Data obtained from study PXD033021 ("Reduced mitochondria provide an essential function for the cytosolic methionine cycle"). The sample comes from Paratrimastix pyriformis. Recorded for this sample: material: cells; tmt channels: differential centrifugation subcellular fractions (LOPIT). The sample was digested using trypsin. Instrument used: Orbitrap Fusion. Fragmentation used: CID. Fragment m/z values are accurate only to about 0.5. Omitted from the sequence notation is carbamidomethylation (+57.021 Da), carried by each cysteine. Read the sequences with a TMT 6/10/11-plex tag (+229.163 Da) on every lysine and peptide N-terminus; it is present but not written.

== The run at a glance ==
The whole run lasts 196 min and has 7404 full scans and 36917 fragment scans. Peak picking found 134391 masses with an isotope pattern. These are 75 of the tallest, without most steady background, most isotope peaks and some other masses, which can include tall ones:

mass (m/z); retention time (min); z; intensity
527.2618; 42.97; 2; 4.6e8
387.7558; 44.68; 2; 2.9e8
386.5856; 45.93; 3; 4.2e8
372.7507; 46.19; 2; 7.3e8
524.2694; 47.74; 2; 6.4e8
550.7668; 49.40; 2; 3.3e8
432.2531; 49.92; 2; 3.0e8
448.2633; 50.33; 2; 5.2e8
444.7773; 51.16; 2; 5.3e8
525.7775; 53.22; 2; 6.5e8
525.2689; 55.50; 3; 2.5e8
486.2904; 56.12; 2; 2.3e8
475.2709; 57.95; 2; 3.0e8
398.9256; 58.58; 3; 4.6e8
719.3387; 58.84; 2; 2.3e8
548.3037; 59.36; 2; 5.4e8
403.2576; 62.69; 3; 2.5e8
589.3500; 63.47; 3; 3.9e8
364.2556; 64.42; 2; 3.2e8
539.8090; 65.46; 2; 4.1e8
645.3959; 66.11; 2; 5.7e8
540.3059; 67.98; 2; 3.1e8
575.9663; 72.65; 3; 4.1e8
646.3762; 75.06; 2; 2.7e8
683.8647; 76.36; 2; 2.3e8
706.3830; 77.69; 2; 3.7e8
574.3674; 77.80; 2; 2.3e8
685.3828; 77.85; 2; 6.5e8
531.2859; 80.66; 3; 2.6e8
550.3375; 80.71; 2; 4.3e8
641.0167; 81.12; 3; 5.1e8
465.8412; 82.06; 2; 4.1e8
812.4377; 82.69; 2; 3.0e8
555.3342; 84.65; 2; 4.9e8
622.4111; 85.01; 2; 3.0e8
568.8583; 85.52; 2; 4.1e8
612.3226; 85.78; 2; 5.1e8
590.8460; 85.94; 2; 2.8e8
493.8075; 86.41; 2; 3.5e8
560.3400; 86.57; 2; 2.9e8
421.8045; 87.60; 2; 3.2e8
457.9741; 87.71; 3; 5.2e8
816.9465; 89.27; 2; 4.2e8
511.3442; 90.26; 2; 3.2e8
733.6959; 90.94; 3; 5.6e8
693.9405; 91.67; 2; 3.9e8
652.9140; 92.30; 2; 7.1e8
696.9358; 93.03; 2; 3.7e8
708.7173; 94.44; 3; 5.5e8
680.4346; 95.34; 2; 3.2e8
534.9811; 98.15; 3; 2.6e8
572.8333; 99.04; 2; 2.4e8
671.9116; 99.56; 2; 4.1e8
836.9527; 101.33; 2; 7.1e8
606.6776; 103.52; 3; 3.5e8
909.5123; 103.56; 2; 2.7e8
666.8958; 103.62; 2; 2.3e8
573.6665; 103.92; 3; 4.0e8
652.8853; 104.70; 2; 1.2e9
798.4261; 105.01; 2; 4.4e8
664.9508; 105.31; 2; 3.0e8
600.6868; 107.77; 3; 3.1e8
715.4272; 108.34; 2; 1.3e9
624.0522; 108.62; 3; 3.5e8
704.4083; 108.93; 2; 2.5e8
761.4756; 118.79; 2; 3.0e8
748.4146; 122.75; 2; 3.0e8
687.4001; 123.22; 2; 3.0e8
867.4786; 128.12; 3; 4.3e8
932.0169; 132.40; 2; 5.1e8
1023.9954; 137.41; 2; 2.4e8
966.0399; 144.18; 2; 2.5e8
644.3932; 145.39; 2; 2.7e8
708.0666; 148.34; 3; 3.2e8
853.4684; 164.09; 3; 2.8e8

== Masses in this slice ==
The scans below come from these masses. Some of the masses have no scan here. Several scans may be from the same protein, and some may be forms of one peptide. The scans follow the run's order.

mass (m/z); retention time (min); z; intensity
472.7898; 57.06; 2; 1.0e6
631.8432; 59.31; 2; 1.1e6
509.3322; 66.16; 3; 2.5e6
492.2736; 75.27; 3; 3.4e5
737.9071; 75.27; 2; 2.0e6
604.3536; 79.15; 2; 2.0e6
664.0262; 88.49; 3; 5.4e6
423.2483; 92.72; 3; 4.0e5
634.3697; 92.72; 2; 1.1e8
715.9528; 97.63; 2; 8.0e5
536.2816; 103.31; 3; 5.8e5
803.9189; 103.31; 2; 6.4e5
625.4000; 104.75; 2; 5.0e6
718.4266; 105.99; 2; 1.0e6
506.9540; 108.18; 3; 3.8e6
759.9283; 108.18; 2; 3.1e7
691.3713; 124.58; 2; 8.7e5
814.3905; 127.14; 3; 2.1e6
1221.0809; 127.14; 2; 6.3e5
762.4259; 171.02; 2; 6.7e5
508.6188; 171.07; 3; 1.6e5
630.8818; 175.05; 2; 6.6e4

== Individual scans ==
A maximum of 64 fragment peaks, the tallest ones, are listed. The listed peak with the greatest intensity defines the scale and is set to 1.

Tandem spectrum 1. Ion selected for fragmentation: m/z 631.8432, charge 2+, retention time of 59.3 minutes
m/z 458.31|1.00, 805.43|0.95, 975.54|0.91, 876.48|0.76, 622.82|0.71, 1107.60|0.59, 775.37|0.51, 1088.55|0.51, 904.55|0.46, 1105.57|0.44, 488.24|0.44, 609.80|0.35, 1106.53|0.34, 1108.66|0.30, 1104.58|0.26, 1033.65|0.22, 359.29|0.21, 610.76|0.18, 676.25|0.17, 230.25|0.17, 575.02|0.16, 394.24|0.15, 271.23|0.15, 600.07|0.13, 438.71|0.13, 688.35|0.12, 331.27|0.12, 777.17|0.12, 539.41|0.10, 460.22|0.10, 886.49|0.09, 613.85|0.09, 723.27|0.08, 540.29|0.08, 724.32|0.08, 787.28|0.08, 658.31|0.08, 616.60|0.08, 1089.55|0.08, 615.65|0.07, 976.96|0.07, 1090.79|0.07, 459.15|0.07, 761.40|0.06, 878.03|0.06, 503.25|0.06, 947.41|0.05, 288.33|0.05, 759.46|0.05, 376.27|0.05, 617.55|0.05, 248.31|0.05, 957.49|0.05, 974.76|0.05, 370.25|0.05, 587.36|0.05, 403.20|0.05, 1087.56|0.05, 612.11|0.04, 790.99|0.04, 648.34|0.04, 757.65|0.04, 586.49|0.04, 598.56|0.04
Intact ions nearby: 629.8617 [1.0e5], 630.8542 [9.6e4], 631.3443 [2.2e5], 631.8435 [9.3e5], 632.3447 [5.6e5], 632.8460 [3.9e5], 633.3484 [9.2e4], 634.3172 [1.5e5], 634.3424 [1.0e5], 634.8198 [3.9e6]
Leading candidate: EESTEAVLR [0.99]
Peak assignments: [(271.23, "y2-NH3"), (288.33, "y2"), (331.27, "a1"), (359.29, "b1"), (370.25, "y3-NH3"), (458.31, "y4"), (459.15, "y4 13C"), (460.22, "a2"), (488.24, "b2"), (587.36, "y5"), (622.82, "precursor-H2O^2"), (648.34, "a4"), (658.31, "b4-H2O"), (676.25, "b4"), (688.35, "y6"), (775.37, "y7"), (787.28, "b5-H2O"), (805.43, "b5"), (876.48, "b6"), (886.49, "y8-H2O"), (904.55, "y8"), (947.41, "a7"), (957.49, "b7-H2O"), (975.54, "b7"), (1088.55, "b8"), (1089.55, "b8 13C")]

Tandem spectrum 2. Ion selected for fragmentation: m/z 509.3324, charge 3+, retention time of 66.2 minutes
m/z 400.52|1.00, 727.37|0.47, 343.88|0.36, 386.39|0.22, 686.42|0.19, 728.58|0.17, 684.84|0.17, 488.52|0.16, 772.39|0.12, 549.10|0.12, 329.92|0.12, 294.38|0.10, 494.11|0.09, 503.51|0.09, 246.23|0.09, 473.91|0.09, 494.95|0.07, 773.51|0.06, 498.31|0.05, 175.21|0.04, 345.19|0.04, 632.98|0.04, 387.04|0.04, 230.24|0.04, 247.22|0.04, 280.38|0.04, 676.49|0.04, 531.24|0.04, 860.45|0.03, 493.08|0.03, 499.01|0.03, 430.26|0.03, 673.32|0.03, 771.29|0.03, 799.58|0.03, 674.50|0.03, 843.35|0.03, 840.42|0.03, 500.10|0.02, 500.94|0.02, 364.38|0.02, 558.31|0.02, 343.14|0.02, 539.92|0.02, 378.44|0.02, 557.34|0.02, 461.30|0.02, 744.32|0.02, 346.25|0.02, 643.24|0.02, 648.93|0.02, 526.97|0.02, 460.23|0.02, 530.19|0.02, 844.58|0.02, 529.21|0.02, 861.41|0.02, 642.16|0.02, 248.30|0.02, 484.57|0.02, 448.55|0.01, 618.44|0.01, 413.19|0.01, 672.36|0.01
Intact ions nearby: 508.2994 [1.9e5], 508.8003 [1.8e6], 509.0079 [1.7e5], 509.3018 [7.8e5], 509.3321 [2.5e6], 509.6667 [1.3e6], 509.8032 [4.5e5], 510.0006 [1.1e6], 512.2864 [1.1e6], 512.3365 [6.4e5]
Leading candidate: KVIPVTPASR [0.99]
Peak assignments: [(175.21, "y1"), (294.38, "b1^2"), (343.88, "b2^2"), (364.38, "y7^2"), (400.52, "b3^2"), (430.26, "y4"), (498.31, "b5^2"), (503.51, "precursor-H2O^3"), (531.24, "y5"), (549.10, "b6^2"), (632.98, "b8^2"), (676.49, "b9^2"), (686.42, "b2"), (727.37, "y7"), (799.58, "b3"), (840.42, "y8")]

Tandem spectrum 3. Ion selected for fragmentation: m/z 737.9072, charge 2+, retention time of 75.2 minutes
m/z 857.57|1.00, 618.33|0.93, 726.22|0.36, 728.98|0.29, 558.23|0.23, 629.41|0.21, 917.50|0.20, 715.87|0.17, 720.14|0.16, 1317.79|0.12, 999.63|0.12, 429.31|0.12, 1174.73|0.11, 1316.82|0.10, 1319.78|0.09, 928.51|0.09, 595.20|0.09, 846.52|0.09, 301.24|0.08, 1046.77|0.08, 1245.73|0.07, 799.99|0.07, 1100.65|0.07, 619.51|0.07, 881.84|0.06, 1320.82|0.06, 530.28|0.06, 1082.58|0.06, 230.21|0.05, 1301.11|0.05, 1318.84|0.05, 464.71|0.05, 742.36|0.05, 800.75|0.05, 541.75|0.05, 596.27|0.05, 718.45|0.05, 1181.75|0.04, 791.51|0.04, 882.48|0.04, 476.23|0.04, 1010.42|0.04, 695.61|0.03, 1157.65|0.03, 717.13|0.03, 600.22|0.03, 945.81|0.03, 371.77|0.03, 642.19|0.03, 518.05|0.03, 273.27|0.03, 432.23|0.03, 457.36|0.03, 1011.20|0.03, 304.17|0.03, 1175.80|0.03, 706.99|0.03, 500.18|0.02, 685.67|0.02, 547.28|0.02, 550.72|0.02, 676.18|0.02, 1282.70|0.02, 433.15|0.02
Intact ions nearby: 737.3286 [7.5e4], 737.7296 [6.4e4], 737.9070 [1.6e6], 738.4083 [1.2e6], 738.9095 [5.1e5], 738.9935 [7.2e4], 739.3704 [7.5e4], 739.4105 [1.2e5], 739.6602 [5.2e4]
Leading candidate: AQEALDAATVTR [0.99]
Peak assignments: [(273.27, "a1"), (301.24, "b1"), (429.31, "b2"), (476.23, "y4"), (547.28, "y5"), (558.23, "b3"), (618.33, "y6"), (619.51, "y6 13C"), (629.41, "b4"), (728.98, "precursor-H2O^2"), (742.36, "b5"), (846.52, "y8"), (857.57, "b6"), (917.50, "y9"), (928.51, "b7"), (999.63, "b8"), (1046.77, "y10"), (1082.58, "b9-H2O"), (1100.65, "b9"), (1157.65, "y11-NH3"), (1174.73, "y11"), (1175.80, "y11 13C"), (1181.75, "b10-H2O"), (1282.70, "b11-H2O")]

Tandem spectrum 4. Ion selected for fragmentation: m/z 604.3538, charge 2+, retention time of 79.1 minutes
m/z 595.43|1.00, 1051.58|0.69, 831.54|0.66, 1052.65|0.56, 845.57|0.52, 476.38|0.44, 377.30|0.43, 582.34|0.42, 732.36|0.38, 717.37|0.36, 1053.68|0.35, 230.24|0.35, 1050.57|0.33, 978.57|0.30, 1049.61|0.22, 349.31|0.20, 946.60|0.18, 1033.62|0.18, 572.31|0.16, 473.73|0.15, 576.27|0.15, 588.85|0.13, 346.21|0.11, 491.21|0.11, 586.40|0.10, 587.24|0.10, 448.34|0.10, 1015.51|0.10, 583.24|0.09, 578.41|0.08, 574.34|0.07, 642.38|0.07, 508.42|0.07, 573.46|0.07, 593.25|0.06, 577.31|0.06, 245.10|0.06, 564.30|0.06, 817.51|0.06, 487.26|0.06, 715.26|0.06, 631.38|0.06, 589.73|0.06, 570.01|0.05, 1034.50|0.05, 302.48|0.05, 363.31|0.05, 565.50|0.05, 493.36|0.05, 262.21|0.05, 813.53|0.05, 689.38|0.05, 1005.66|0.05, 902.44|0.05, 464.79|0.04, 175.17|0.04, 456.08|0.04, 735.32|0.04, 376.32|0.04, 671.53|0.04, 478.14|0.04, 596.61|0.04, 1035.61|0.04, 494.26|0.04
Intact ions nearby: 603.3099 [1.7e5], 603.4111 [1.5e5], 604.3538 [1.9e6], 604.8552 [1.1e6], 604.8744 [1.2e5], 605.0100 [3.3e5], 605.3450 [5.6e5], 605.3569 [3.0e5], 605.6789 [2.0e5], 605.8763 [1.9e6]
Leading candidate: FVQLQTSR [0.99]
Peak assignments: [(175.17, "y1"), (245.10, "y2-NH3"), (262.21, "y2"), (346.21, "y3-NH3"), (349.31, "a1"), (363.31, "y3"), (377.30, "b1"), (448.34, "a2"), (476.38, "b2"), (491.21, "y4"), (576.27, "a3"), (586.40, "b3-H2O or y5-H2O"), (595.43, "precursor-H2O^2"), (717.37, "b4"), (732.36, "y6"), (813.53, "y7-H2O"), (817.51, "a5"), (831.54, "y7"), (845.57, "b5"), (946.60, "b6"), (1005.66, "a7"), (1015.51, "b7-H2O"), (1033.62, "b7"), (1034.50, "b7 13C")]

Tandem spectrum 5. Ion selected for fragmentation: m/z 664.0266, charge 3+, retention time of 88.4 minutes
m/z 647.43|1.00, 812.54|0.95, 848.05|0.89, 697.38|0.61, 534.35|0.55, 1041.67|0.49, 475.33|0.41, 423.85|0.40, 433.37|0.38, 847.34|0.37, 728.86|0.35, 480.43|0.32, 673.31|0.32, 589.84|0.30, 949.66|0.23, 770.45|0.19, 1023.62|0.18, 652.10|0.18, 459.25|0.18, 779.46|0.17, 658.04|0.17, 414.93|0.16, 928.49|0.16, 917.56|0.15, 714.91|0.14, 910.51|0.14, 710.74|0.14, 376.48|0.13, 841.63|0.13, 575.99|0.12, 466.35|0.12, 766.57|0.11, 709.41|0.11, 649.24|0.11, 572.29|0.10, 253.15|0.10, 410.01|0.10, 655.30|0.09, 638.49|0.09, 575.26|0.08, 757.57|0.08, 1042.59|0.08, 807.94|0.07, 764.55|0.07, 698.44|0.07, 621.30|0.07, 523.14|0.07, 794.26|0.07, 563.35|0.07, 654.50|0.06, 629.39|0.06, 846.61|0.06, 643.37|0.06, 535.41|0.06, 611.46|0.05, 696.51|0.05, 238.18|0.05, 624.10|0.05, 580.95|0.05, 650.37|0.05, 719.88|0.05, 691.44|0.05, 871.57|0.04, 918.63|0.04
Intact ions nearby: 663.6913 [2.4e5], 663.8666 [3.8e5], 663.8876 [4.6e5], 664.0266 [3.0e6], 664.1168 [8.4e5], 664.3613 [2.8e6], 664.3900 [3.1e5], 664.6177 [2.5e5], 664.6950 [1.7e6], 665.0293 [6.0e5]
Leading candidate: NDLTPASLHDYTGK [0.99]
Peak assignments: [(376.48, "y1"), (433.37, "y2"), (459.25, "b2"), (475.33, "y6^2"), (534.35, "y3"), (535.41, "y3 13C"), (572.29, "b3"), (575.26, "y8^2"), (580.95, "b9-H2O^2"), (589.84, "b9^2"), (638.49, "b10-H2O^2"), (647.43, "b10^2"), (655.30, "b4-H2O"), (658.04, "precursor-H2O^3"), (673.31, "b4"), (697.38, "y4"), (698.44, "y4 13C"), (719.88, "b11-H2O^2"), (728.86, "b11^2"), (757.57, "y12-H2O^2"), (766.57, "y12^2"), (770.45, "b5"), (779.46, "b12^2"), (807.94, "b13^2"), (812.54, "y5"), (841.63, "b6"), (910.51, "b7-H2O"), (928.49, "b7"), (949.66, "y6"), (1023.62, "b8-H2O"), (1041.67, "b8"), (1042.59, "b8 13C")]

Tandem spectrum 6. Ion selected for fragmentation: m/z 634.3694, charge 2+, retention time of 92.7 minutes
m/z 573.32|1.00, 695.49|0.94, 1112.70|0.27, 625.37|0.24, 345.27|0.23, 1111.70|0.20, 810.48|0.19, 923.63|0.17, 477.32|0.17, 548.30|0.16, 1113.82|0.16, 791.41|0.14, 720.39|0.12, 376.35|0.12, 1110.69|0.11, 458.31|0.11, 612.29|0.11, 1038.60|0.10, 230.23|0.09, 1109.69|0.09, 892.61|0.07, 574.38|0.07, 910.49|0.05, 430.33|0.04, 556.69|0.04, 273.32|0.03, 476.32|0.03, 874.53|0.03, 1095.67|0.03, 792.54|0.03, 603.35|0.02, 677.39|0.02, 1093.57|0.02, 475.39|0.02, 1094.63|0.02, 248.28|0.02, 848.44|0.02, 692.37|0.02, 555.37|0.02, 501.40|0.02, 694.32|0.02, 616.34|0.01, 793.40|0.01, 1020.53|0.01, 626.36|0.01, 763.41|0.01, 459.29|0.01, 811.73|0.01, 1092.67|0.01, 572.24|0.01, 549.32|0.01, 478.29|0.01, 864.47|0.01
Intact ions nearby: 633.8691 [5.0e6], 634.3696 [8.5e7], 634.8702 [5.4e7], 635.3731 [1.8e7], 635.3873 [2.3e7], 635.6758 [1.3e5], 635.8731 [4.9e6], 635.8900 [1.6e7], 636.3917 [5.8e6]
Leading candidate: DLDFATK [0.99]
Peak assignments: [(345.27, "b1"), (376.35, "y1"), (430.33, "a2"), (458.31, "b2"), (477.32, "y2"), (478.29, "y2 13C"), (548.30, "y3"), (549.32, "y3 13C"), (555.37, "b3-H2O"), (573.32, "b3"), (574.38, "b3 13C"), (625.37, "precursor-H2O^2"), (677.39, "y4-H2O"), (695.49, "y4"), (720.39, "b4"), (791.41, "b5"), (810.48, "y5"), (874.53, "b6-H2O"), (892.61, "b6"), (923.63, "y6")]

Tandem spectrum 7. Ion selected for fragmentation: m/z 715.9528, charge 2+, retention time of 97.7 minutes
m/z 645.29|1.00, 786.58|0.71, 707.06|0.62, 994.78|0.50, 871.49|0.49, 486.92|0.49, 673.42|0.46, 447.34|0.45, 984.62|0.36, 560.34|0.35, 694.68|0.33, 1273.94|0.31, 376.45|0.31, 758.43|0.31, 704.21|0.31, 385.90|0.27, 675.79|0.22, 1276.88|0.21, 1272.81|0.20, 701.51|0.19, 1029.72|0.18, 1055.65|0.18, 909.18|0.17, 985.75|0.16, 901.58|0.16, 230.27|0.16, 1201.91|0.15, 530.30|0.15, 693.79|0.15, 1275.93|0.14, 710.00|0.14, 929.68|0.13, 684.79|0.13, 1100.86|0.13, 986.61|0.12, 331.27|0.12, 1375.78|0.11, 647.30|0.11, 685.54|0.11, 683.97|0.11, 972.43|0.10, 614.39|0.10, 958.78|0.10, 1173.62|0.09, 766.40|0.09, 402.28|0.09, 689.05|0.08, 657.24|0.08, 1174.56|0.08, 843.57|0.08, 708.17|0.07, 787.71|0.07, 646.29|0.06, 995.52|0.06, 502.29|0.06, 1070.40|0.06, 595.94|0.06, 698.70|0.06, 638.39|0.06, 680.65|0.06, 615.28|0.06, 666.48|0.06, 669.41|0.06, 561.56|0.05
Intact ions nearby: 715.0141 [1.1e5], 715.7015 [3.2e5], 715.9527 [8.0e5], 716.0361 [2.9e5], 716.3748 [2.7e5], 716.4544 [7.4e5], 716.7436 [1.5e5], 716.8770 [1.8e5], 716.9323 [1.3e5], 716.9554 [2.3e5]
Leading candidate: TAQDILIAK [0.99]
Peak assignments: [(331.27, "b1"), (376.45, "y1"), (402.28, "b2"), (447.34, "y2"), (502.29, "a3"), (530.30, "b3"), (560.34, "y3"), (645.29, "b4"), (646.29, "b4 13C"), (673.42, "y4"), (707.06, "precursor-H2O^2"), (758.43, "b5"), (786.58, "y5"), (787.71, "y5 13C"), (843.57, "a6"), (871.49, "b6"), (901.58, "y6"), (984.62, "b7"), (985.75, "b7 13C"), (1029.72, "y7"), (1055.65, "b8")]

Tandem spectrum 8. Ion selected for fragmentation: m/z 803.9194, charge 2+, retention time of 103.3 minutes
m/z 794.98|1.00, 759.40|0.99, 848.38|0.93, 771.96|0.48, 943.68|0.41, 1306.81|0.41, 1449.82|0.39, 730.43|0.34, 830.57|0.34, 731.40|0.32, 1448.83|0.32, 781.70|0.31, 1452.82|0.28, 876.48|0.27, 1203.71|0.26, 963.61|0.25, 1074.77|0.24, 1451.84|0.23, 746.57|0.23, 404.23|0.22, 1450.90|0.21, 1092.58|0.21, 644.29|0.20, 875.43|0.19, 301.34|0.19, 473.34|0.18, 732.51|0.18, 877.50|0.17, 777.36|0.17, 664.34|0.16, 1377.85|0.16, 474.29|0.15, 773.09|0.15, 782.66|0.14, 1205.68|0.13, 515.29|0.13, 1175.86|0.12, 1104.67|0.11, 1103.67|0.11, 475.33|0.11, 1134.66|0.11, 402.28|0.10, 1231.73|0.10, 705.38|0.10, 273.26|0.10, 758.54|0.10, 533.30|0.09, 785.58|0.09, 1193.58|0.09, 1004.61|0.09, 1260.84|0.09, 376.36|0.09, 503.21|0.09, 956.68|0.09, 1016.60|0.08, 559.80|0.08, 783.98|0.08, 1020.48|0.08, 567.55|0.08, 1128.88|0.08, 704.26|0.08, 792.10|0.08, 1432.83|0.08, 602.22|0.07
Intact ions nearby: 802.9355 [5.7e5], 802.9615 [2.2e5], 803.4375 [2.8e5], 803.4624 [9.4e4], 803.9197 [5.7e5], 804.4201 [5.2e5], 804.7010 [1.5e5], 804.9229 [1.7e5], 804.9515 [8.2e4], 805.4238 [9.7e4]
Leading candidate: ATLEDAIMETQR [0.99]
Peak assignments: [(273.26, "a1"), (301.34, "b1"), (402.28, "b2"), (404.23, "y3"), (515.29, "b3 or y4-H2O"), (533.30, "y4"), (644.29, "b4"), (664.34, "y5"), (759.40, "b5"), (777.36, "y6"), (794.98, "precursor-H2O^2"), (830.57, "b6"), (848.38, "y7"), (943.68, "b7"), (963.61, "y8"), (1074.77, "b8"), (1092.58, "y9"), (1203.71, "b9"), (1205.68, "y10"), (1306.81, "y11"), (1432.83, "b11")]

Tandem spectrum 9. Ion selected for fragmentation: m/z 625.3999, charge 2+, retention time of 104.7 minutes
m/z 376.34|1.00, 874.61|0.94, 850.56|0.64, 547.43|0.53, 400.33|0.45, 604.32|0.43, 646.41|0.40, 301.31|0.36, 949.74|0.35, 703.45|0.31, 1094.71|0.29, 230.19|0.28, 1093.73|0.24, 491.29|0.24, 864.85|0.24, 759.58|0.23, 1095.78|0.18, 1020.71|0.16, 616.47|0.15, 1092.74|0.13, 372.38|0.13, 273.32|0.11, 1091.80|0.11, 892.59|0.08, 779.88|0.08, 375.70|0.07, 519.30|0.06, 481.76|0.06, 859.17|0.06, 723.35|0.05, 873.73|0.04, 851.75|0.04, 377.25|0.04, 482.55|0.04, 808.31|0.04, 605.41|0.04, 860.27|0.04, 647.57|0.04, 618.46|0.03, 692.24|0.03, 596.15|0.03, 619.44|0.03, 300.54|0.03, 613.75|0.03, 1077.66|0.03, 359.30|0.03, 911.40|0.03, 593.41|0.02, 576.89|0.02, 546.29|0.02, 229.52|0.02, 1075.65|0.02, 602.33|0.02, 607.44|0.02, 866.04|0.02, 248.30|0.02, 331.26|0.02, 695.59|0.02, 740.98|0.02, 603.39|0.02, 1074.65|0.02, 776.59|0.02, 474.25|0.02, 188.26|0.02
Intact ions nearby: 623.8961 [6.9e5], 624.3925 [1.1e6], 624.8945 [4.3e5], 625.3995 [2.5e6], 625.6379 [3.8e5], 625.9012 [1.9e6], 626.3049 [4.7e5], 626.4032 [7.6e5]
Leading candidate: AVFVIDK [0.99]
Peak assignments: [(273.32, "a1"), (301.31, "b1"), (359.30, "y1-NH3"), (372.38, "a2"), (376.34, "y1"), (377.25, "y1 13C"), (400.33, "b2"), (491.29, "y2"), (547.43, "b3"), (604.32, "y3"), (605.41, "y3 13C"), (616.47, "precursor-H2O^2"), (618.46, "a4"), (646.41, "b4"), (647.57, "b4 13C"), (703.45, "y4"), (759.58, "b5"), (850.56, "y5"), (851.75, "y5 13C"), (874.61, "b6"), (949.74, "y6")]

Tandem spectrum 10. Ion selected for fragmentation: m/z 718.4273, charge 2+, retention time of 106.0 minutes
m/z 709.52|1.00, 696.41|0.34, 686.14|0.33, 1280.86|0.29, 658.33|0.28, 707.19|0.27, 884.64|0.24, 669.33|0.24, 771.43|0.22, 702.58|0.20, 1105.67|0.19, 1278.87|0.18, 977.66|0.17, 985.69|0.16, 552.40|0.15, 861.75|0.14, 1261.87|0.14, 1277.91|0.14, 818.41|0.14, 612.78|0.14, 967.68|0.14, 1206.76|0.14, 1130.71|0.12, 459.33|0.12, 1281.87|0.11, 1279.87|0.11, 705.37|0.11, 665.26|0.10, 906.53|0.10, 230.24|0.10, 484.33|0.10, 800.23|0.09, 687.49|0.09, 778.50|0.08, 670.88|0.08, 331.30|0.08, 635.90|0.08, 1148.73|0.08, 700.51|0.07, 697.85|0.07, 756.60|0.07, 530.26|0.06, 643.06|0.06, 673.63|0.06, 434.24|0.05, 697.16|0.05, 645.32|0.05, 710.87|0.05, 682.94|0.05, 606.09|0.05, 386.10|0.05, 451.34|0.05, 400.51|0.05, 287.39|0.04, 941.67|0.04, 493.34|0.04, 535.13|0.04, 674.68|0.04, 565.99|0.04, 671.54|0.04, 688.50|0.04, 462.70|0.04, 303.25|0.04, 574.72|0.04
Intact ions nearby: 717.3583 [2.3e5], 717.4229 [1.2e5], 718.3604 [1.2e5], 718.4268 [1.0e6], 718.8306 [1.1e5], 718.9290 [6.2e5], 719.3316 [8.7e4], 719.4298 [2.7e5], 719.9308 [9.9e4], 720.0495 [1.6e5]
Leading candidate: TQAQLLTYLR [0.99]
Peak assignments: [(303.25, "a1"), (331.30, "b1"), (434.24, "y3-NH3"), (451.34, "y3"), (459.33, "b2"), (530.26, "b3"), (552.40, "y4"), (658.33, "b4"), (709.52, "precursor-H2O^2"), (771.43, "b5"), (778.50, "y6"), (884.64, "b6"), (906.53, "y7"), (967.68, "b7-H2O"), (977.66, "y8"), (985.69, "b7"), (1105.67, "y9"), (1130.71, "b8-H2O"), (1148.73, "b8"), (1261.87, "b9")]

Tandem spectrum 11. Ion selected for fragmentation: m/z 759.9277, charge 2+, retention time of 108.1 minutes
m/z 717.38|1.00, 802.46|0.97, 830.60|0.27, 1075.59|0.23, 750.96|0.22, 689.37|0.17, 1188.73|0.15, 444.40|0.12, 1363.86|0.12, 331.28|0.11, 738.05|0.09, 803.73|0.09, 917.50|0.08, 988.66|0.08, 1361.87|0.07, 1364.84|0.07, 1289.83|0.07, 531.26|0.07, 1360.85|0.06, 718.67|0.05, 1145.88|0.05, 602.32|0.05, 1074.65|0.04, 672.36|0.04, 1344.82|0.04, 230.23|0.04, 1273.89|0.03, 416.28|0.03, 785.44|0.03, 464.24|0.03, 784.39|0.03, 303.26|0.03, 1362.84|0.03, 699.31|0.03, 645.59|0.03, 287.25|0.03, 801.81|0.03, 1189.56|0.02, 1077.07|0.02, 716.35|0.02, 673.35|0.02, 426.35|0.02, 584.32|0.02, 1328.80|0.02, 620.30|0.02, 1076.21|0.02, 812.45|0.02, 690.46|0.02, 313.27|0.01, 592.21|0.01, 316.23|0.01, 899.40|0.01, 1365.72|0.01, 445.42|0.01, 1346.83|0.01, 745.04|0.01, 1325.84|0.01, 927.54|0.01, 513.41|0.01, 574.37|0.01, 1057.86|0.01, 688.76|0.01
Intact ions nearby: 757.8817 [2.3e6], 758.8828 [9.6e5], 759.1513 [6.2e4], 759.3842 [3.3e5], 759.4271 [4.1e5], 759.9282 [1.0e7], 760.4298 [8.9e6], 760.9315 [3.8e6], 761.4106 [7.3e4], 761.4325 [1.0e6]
Leading candidate: TISADLPFAQAR [0.99]
Peak assignments: [(303.26, "a1"), (331.28, "b1"), (416.28, "a2"), (426.35, "b2-H2O"), (444.40, "b2"), (531.26, "b3"), (602.32, "b4"), (672.36, "y6-NH3"), (673.35, "y6-NH3 13C"), (689.37, "y6"), (690.46, "y6 13C"), (699.31, "b5-H2O"), (717.38, "b5"), (750.96, "precursor-H2O^2"), (784.39, "y7-H2O"), (785.44, "y7-NH3"), (802.46, "y7"), (830.60, "b6"), (917.50, "y8"), (927.54, "b7"), (988.66, "y9"), (1074.65, "b8"), (1075.59, "y10"), (1145.88, "b9"), (1188.73, "y11"), (1189.56, "y11 13C"), (1273.89, "b10"), (1344.82, "b11")]

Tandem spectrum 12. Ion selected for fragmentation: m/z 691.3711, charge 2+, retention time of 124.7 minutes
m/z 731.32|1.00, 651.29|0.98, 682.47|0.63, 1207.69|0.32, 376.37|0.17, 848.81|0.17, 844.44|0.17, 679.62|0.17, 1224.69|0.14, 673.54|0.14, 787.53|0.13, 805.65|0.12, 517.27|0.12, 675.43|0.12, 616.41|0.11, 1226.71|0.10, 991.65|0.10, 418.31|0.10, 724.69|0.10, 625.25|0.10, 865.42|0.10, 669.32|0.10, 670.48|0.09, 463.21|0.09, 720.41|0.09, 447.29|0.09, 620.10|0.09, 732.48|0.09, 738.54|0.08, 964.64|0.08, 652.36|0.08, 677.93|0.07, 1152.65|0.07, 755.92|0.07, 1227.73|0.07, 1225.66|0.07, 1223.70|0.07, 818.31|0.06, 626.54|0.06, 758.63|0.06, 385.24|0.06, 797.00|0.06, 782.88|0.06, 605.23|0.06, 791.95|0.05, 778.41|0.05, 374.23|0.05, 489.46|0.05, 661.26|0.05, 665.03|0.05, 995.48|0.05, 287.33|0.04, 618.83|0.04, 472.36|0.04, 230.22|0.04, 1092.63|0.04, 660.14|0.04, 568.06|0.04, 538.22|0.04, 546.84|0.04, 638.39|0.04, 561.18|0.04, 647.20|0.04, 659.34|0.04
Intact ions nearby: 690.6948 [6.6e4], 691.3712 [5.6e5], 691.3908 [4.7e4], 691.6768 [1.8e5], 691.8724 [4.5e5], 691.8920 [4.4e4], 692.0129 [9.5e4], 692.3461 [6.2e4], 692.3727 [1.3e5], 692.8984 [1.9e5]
Leading candidate: GMVVDLFTDR [0.99]
Peak assignments: [(287.33, "b1"), (374.23, "y3-NH3"), (418.31, "b2"), (489.46, "a3"), (517.27, "b3"), (538.22, "y4"), (616.41, "b4"), (651.29, "y5"), (652.36, "y5 13C"), (682.47, "precursor-H2O^2"), (731.32, "b5"), (732.48, "b5 13C"), (844.44, "b6"), (865.42, "y7"), (964.64, "y8"), (991.65, "b7"), (1092.63, "b8"), (1207.69, "b9")]

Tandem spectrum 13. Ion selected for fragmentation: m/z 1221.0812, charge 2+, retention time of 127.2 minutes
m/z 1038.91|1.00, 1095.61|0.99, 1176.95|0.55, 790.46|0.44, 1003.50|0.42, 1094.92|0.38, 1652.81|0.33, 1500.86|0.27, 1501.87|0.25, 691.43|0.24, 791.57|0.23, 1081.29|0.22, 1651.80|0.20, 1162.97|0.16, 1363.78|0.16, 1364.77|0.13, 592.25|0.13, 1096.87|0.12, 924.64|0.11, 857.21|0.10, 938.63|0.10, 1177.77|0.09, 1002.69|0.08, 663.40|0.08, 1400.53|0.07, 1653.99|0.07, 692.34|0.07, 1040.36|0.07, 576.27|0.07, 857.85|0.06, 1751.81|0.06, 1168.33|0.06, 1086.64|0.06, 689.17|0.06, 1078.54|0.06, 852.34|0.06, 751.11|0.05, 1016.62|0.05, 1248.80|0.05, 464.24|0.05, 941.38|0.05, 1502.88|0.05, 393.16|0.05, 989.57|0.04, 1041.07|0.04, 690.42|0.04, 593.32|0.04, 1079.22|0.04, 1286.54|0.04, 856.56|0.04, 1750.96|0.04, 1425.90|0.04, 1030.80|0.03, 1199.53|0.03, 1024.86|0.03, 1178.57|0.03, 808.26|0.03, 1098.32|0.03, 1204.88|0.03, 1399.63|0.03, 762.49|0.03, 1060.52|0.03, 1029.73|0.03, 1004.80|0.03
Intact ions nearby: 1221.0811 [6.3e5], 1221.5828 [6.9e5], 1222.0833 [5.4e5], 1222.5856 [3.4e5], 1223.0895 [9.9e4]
Leading candidate: YAQVVPEMTDHPDYEAIYA [0.99]
Peak assignments: [(393.16, "b1"), (464.24, "b2"), (592.25, "b3"), (593.32, "b3 13C"), (663.40, "a4"), (691.43, "b4"), (692.34, "b4 13C"), (762.49, "a5"), (790.46, "b5"), (791.57, "b5 13C"), (857.21, "b13^2"), (938.63, "b14^2"), (941.38, "y8"), (989.57, "y17^2"), (1016.62, "b7"), (1038.91, "b16^2"), (1060.52, "y9-H2O"), (1078.54, "y9"), (1094.92, "b17^2"), (1176.95, "b18^2"), (1248.80, "b9"), (1363.78, "b10"), (1364.77, "b10 13C"), (1500.86, "b11"), (1501.87, "b11 13C"), (1651.80, "y14"), (1750.96, "y15")]

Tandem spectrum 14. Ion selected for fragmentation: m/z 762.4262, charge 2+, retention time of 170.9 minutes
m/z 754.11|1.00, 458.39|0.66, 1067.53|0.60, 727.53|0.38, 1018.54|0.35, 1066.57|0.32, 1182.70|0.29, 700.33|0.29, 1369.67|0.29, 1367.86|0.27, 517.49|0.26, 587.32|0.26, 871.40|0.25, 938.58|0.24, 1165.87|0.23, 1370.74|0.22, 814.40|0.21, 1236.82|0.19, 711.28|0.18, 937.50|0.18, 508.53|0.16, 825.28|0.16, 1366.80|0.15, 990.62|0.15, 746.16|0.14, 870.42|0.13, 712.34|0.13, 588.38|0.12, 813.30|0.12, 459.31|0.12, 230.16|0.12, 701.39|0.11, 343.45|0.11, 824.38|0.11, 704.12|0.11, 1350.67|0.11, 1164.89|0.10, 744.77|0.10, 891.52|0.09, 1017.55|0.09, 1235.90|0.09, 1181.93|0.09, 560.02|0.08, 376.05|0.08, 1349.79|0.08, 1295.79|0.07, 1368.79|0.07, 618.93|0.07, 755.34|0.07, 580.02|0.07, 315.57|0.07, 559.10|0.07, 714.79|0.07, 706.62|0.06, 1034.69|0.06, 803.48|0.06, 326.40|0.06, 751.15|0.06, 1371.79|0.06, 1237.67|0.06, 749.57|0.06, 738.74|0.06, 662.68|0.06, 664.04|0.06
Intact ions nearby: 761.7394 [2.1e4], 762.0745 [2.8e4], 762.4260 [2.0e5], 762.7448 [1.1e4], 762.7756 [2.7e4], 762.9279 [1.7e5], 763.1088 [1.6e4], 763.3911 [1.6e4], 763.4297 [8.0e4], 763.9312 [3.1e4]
Leading candidate: LDELLGFFANR [0.99]
Peak assignments: [(458.39, "b2"), (459.31, "b2 13C"), (587.32, "b3"), (588.38, "b3 13C"), (700.33, "b4"), (701.39, "b4 13C"), (711.28, "y6"), (824.38, "y7"), (870.42, "b6"), (937.50, "y8"), (1017.55, "b7"), (1066.57, "y9"), (1349.79, "b10")]

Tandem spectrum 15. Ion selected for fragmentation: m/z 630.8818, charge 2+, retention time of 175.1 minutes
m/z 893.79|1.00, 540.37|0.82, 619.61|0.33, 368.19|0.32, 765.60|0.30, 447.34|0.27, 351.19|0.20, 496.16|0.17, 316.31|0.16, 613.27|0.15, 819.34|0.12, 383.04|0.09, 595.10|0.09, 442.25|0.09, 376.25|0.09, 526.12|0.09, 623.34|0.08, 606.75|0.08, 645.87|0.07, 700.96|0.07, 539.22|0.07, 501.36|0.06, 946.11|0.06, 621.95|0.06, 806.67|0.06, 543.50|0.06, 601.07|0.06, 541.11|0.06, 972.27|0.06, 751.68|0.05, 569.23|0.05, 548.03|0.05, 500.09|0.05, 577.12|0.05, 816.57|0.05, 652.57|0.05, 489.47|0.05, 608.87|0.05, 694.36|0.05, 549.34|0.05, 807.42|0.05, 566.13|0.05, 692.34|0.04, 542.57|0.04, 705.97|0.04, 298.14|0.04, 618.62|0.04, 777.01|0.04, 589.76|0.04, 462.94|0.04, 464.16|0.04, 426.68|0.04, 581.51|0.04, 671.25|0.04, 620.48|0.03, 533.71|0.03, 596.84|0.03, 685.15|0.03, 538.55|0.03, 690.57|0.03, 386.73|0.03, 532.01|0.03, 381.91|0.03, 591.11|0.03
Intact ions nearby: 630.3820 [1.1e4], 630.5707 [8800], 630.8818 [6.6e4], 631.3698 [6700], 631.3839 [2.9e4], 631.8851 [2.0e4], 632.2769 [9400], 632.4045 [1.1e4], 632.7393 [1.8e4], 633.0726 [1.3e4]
Leading candidate: IVPIIQWY [0.98]
Peak assignments: [(368.19, "y2"), (442.25, "b2"), (496.16, "y3"), (539.22, "b3"), (765.60, "b5"), (819.34, "y6"), (893.79, "b6")]

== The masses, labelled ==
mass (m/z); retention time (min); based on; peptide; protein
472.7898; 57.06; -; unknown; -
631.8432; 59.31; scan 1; EESTEAVLR; Bardet-Biedl syndrome 7 protein (A0ABQ8UZR5)
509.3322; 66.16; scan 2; KVIPVTPASR; Uncharacterized protein (A0ABQ8UIT2)
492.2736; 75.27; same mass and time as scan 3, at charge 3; AQEALDAATVTR; Uncharacterized protein (A0ABQ8UIT2)
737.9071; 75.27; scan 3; AQEALDAATVTR; Uncharacterized protein (A0ABQ8UIT2)
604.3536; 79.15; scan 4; FVQLQTSR; Uncharacterized protein (A0ABQ8UI33)
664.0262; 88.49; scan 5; NDLTPASLHDYTGK; Thiol peroxidase (A0ABQ8UNY7)
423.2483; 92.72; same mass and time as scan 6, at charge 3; DLDFATK; Thiol peroxidase (A0ABQ8UNY7)
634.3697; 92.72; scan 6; DLDFATK; Thiol peroxidase (A0ABQ8UNY7)
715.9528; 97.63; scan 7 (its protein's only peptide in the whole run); TAQDILIAK; Cation efflux protein transmembrane domain-containing protein (A0ABQ8UG05) (rests on one peptide)
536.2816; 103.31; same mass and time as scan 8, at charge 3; ATLEDAIMETQR; Uncharacterized protein (A0ABQ8UIT2)
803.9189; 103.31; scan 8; ATLEDAIMETQR; Uncharacterized protein (A0ABQ8UIT2)
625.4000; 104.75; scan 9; AVFVIDK; Thiol peroxidase (A0ABQ8UNY7)
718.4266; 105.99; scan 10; TQAQLLTYLR; Bardet-Biedl syndrome 7 protein (A0ABQ8UZR5)
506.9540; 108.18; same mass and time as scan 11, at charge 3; TISADLPFAQAR; Thiol peroxidase (A0ABQ8UNY7)
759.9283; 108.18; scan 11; TISADLPFAQAR; Thiol peroxidase (A0ABQ8UNY7)
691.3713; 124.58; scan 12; GMVVDLFTDR; Bardet-Biedl syndrome 7 protein (A0ABQ8UZR5)
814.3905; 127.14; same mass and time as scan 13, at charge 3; YAQVVPEMTDHPDYEAIYA; Thiol peroxidase (A0ABQ8UNY7)
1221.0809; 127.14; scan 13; YAQVVPEMTDHPDYEAIYA; Thiol peroxidase (A0ABQ8UNY7)
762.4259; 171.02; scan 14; LDELLGFFANR; Bardet-Biedl syndrome 7 protein (A0ABQ8UZR5)
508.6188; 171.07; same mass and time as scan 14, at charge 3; LDELLGFFANR; Bardet-Biedl syndrome 7 protein (A0ABQ8UZR5)
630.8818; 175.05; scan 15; IVPIIQWY; Uncharacterized protein (A0ABQ8UI33)

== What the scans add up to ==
- Scans 1, 10, 12 and 14: 4 peptides of Bardet-Biedl syndrome 7 protein (PAPYR_61, A0ABQ8UZR5). These scans cover residues 696-704, 759-778 and 802-812 of its 814 residues.
- Scans 2, 3 and 8: 3 peptides of Uncharacterized protein (PAPYR_7266, A0ABQ8UIT2). These scans cover residues 54-63, 318-329 and 993-1004 of its 1011 residues.
- Scans 4 and 15: 2 peptides of Uncharacterized protein (PAPYR_5158, A0ABQ8UI33). These scans cover residues 99-106 and 291-298 of its 492 residues.
- Scans 5, 6, 9, 11 and 13: 5 peptides of Thiol peroxidase (PAPYR_3549, A0ABQ8UNY7). These scans cover residues 35-48, 83-94, 114-120, 134-140 and 146-164 of its 171 residues.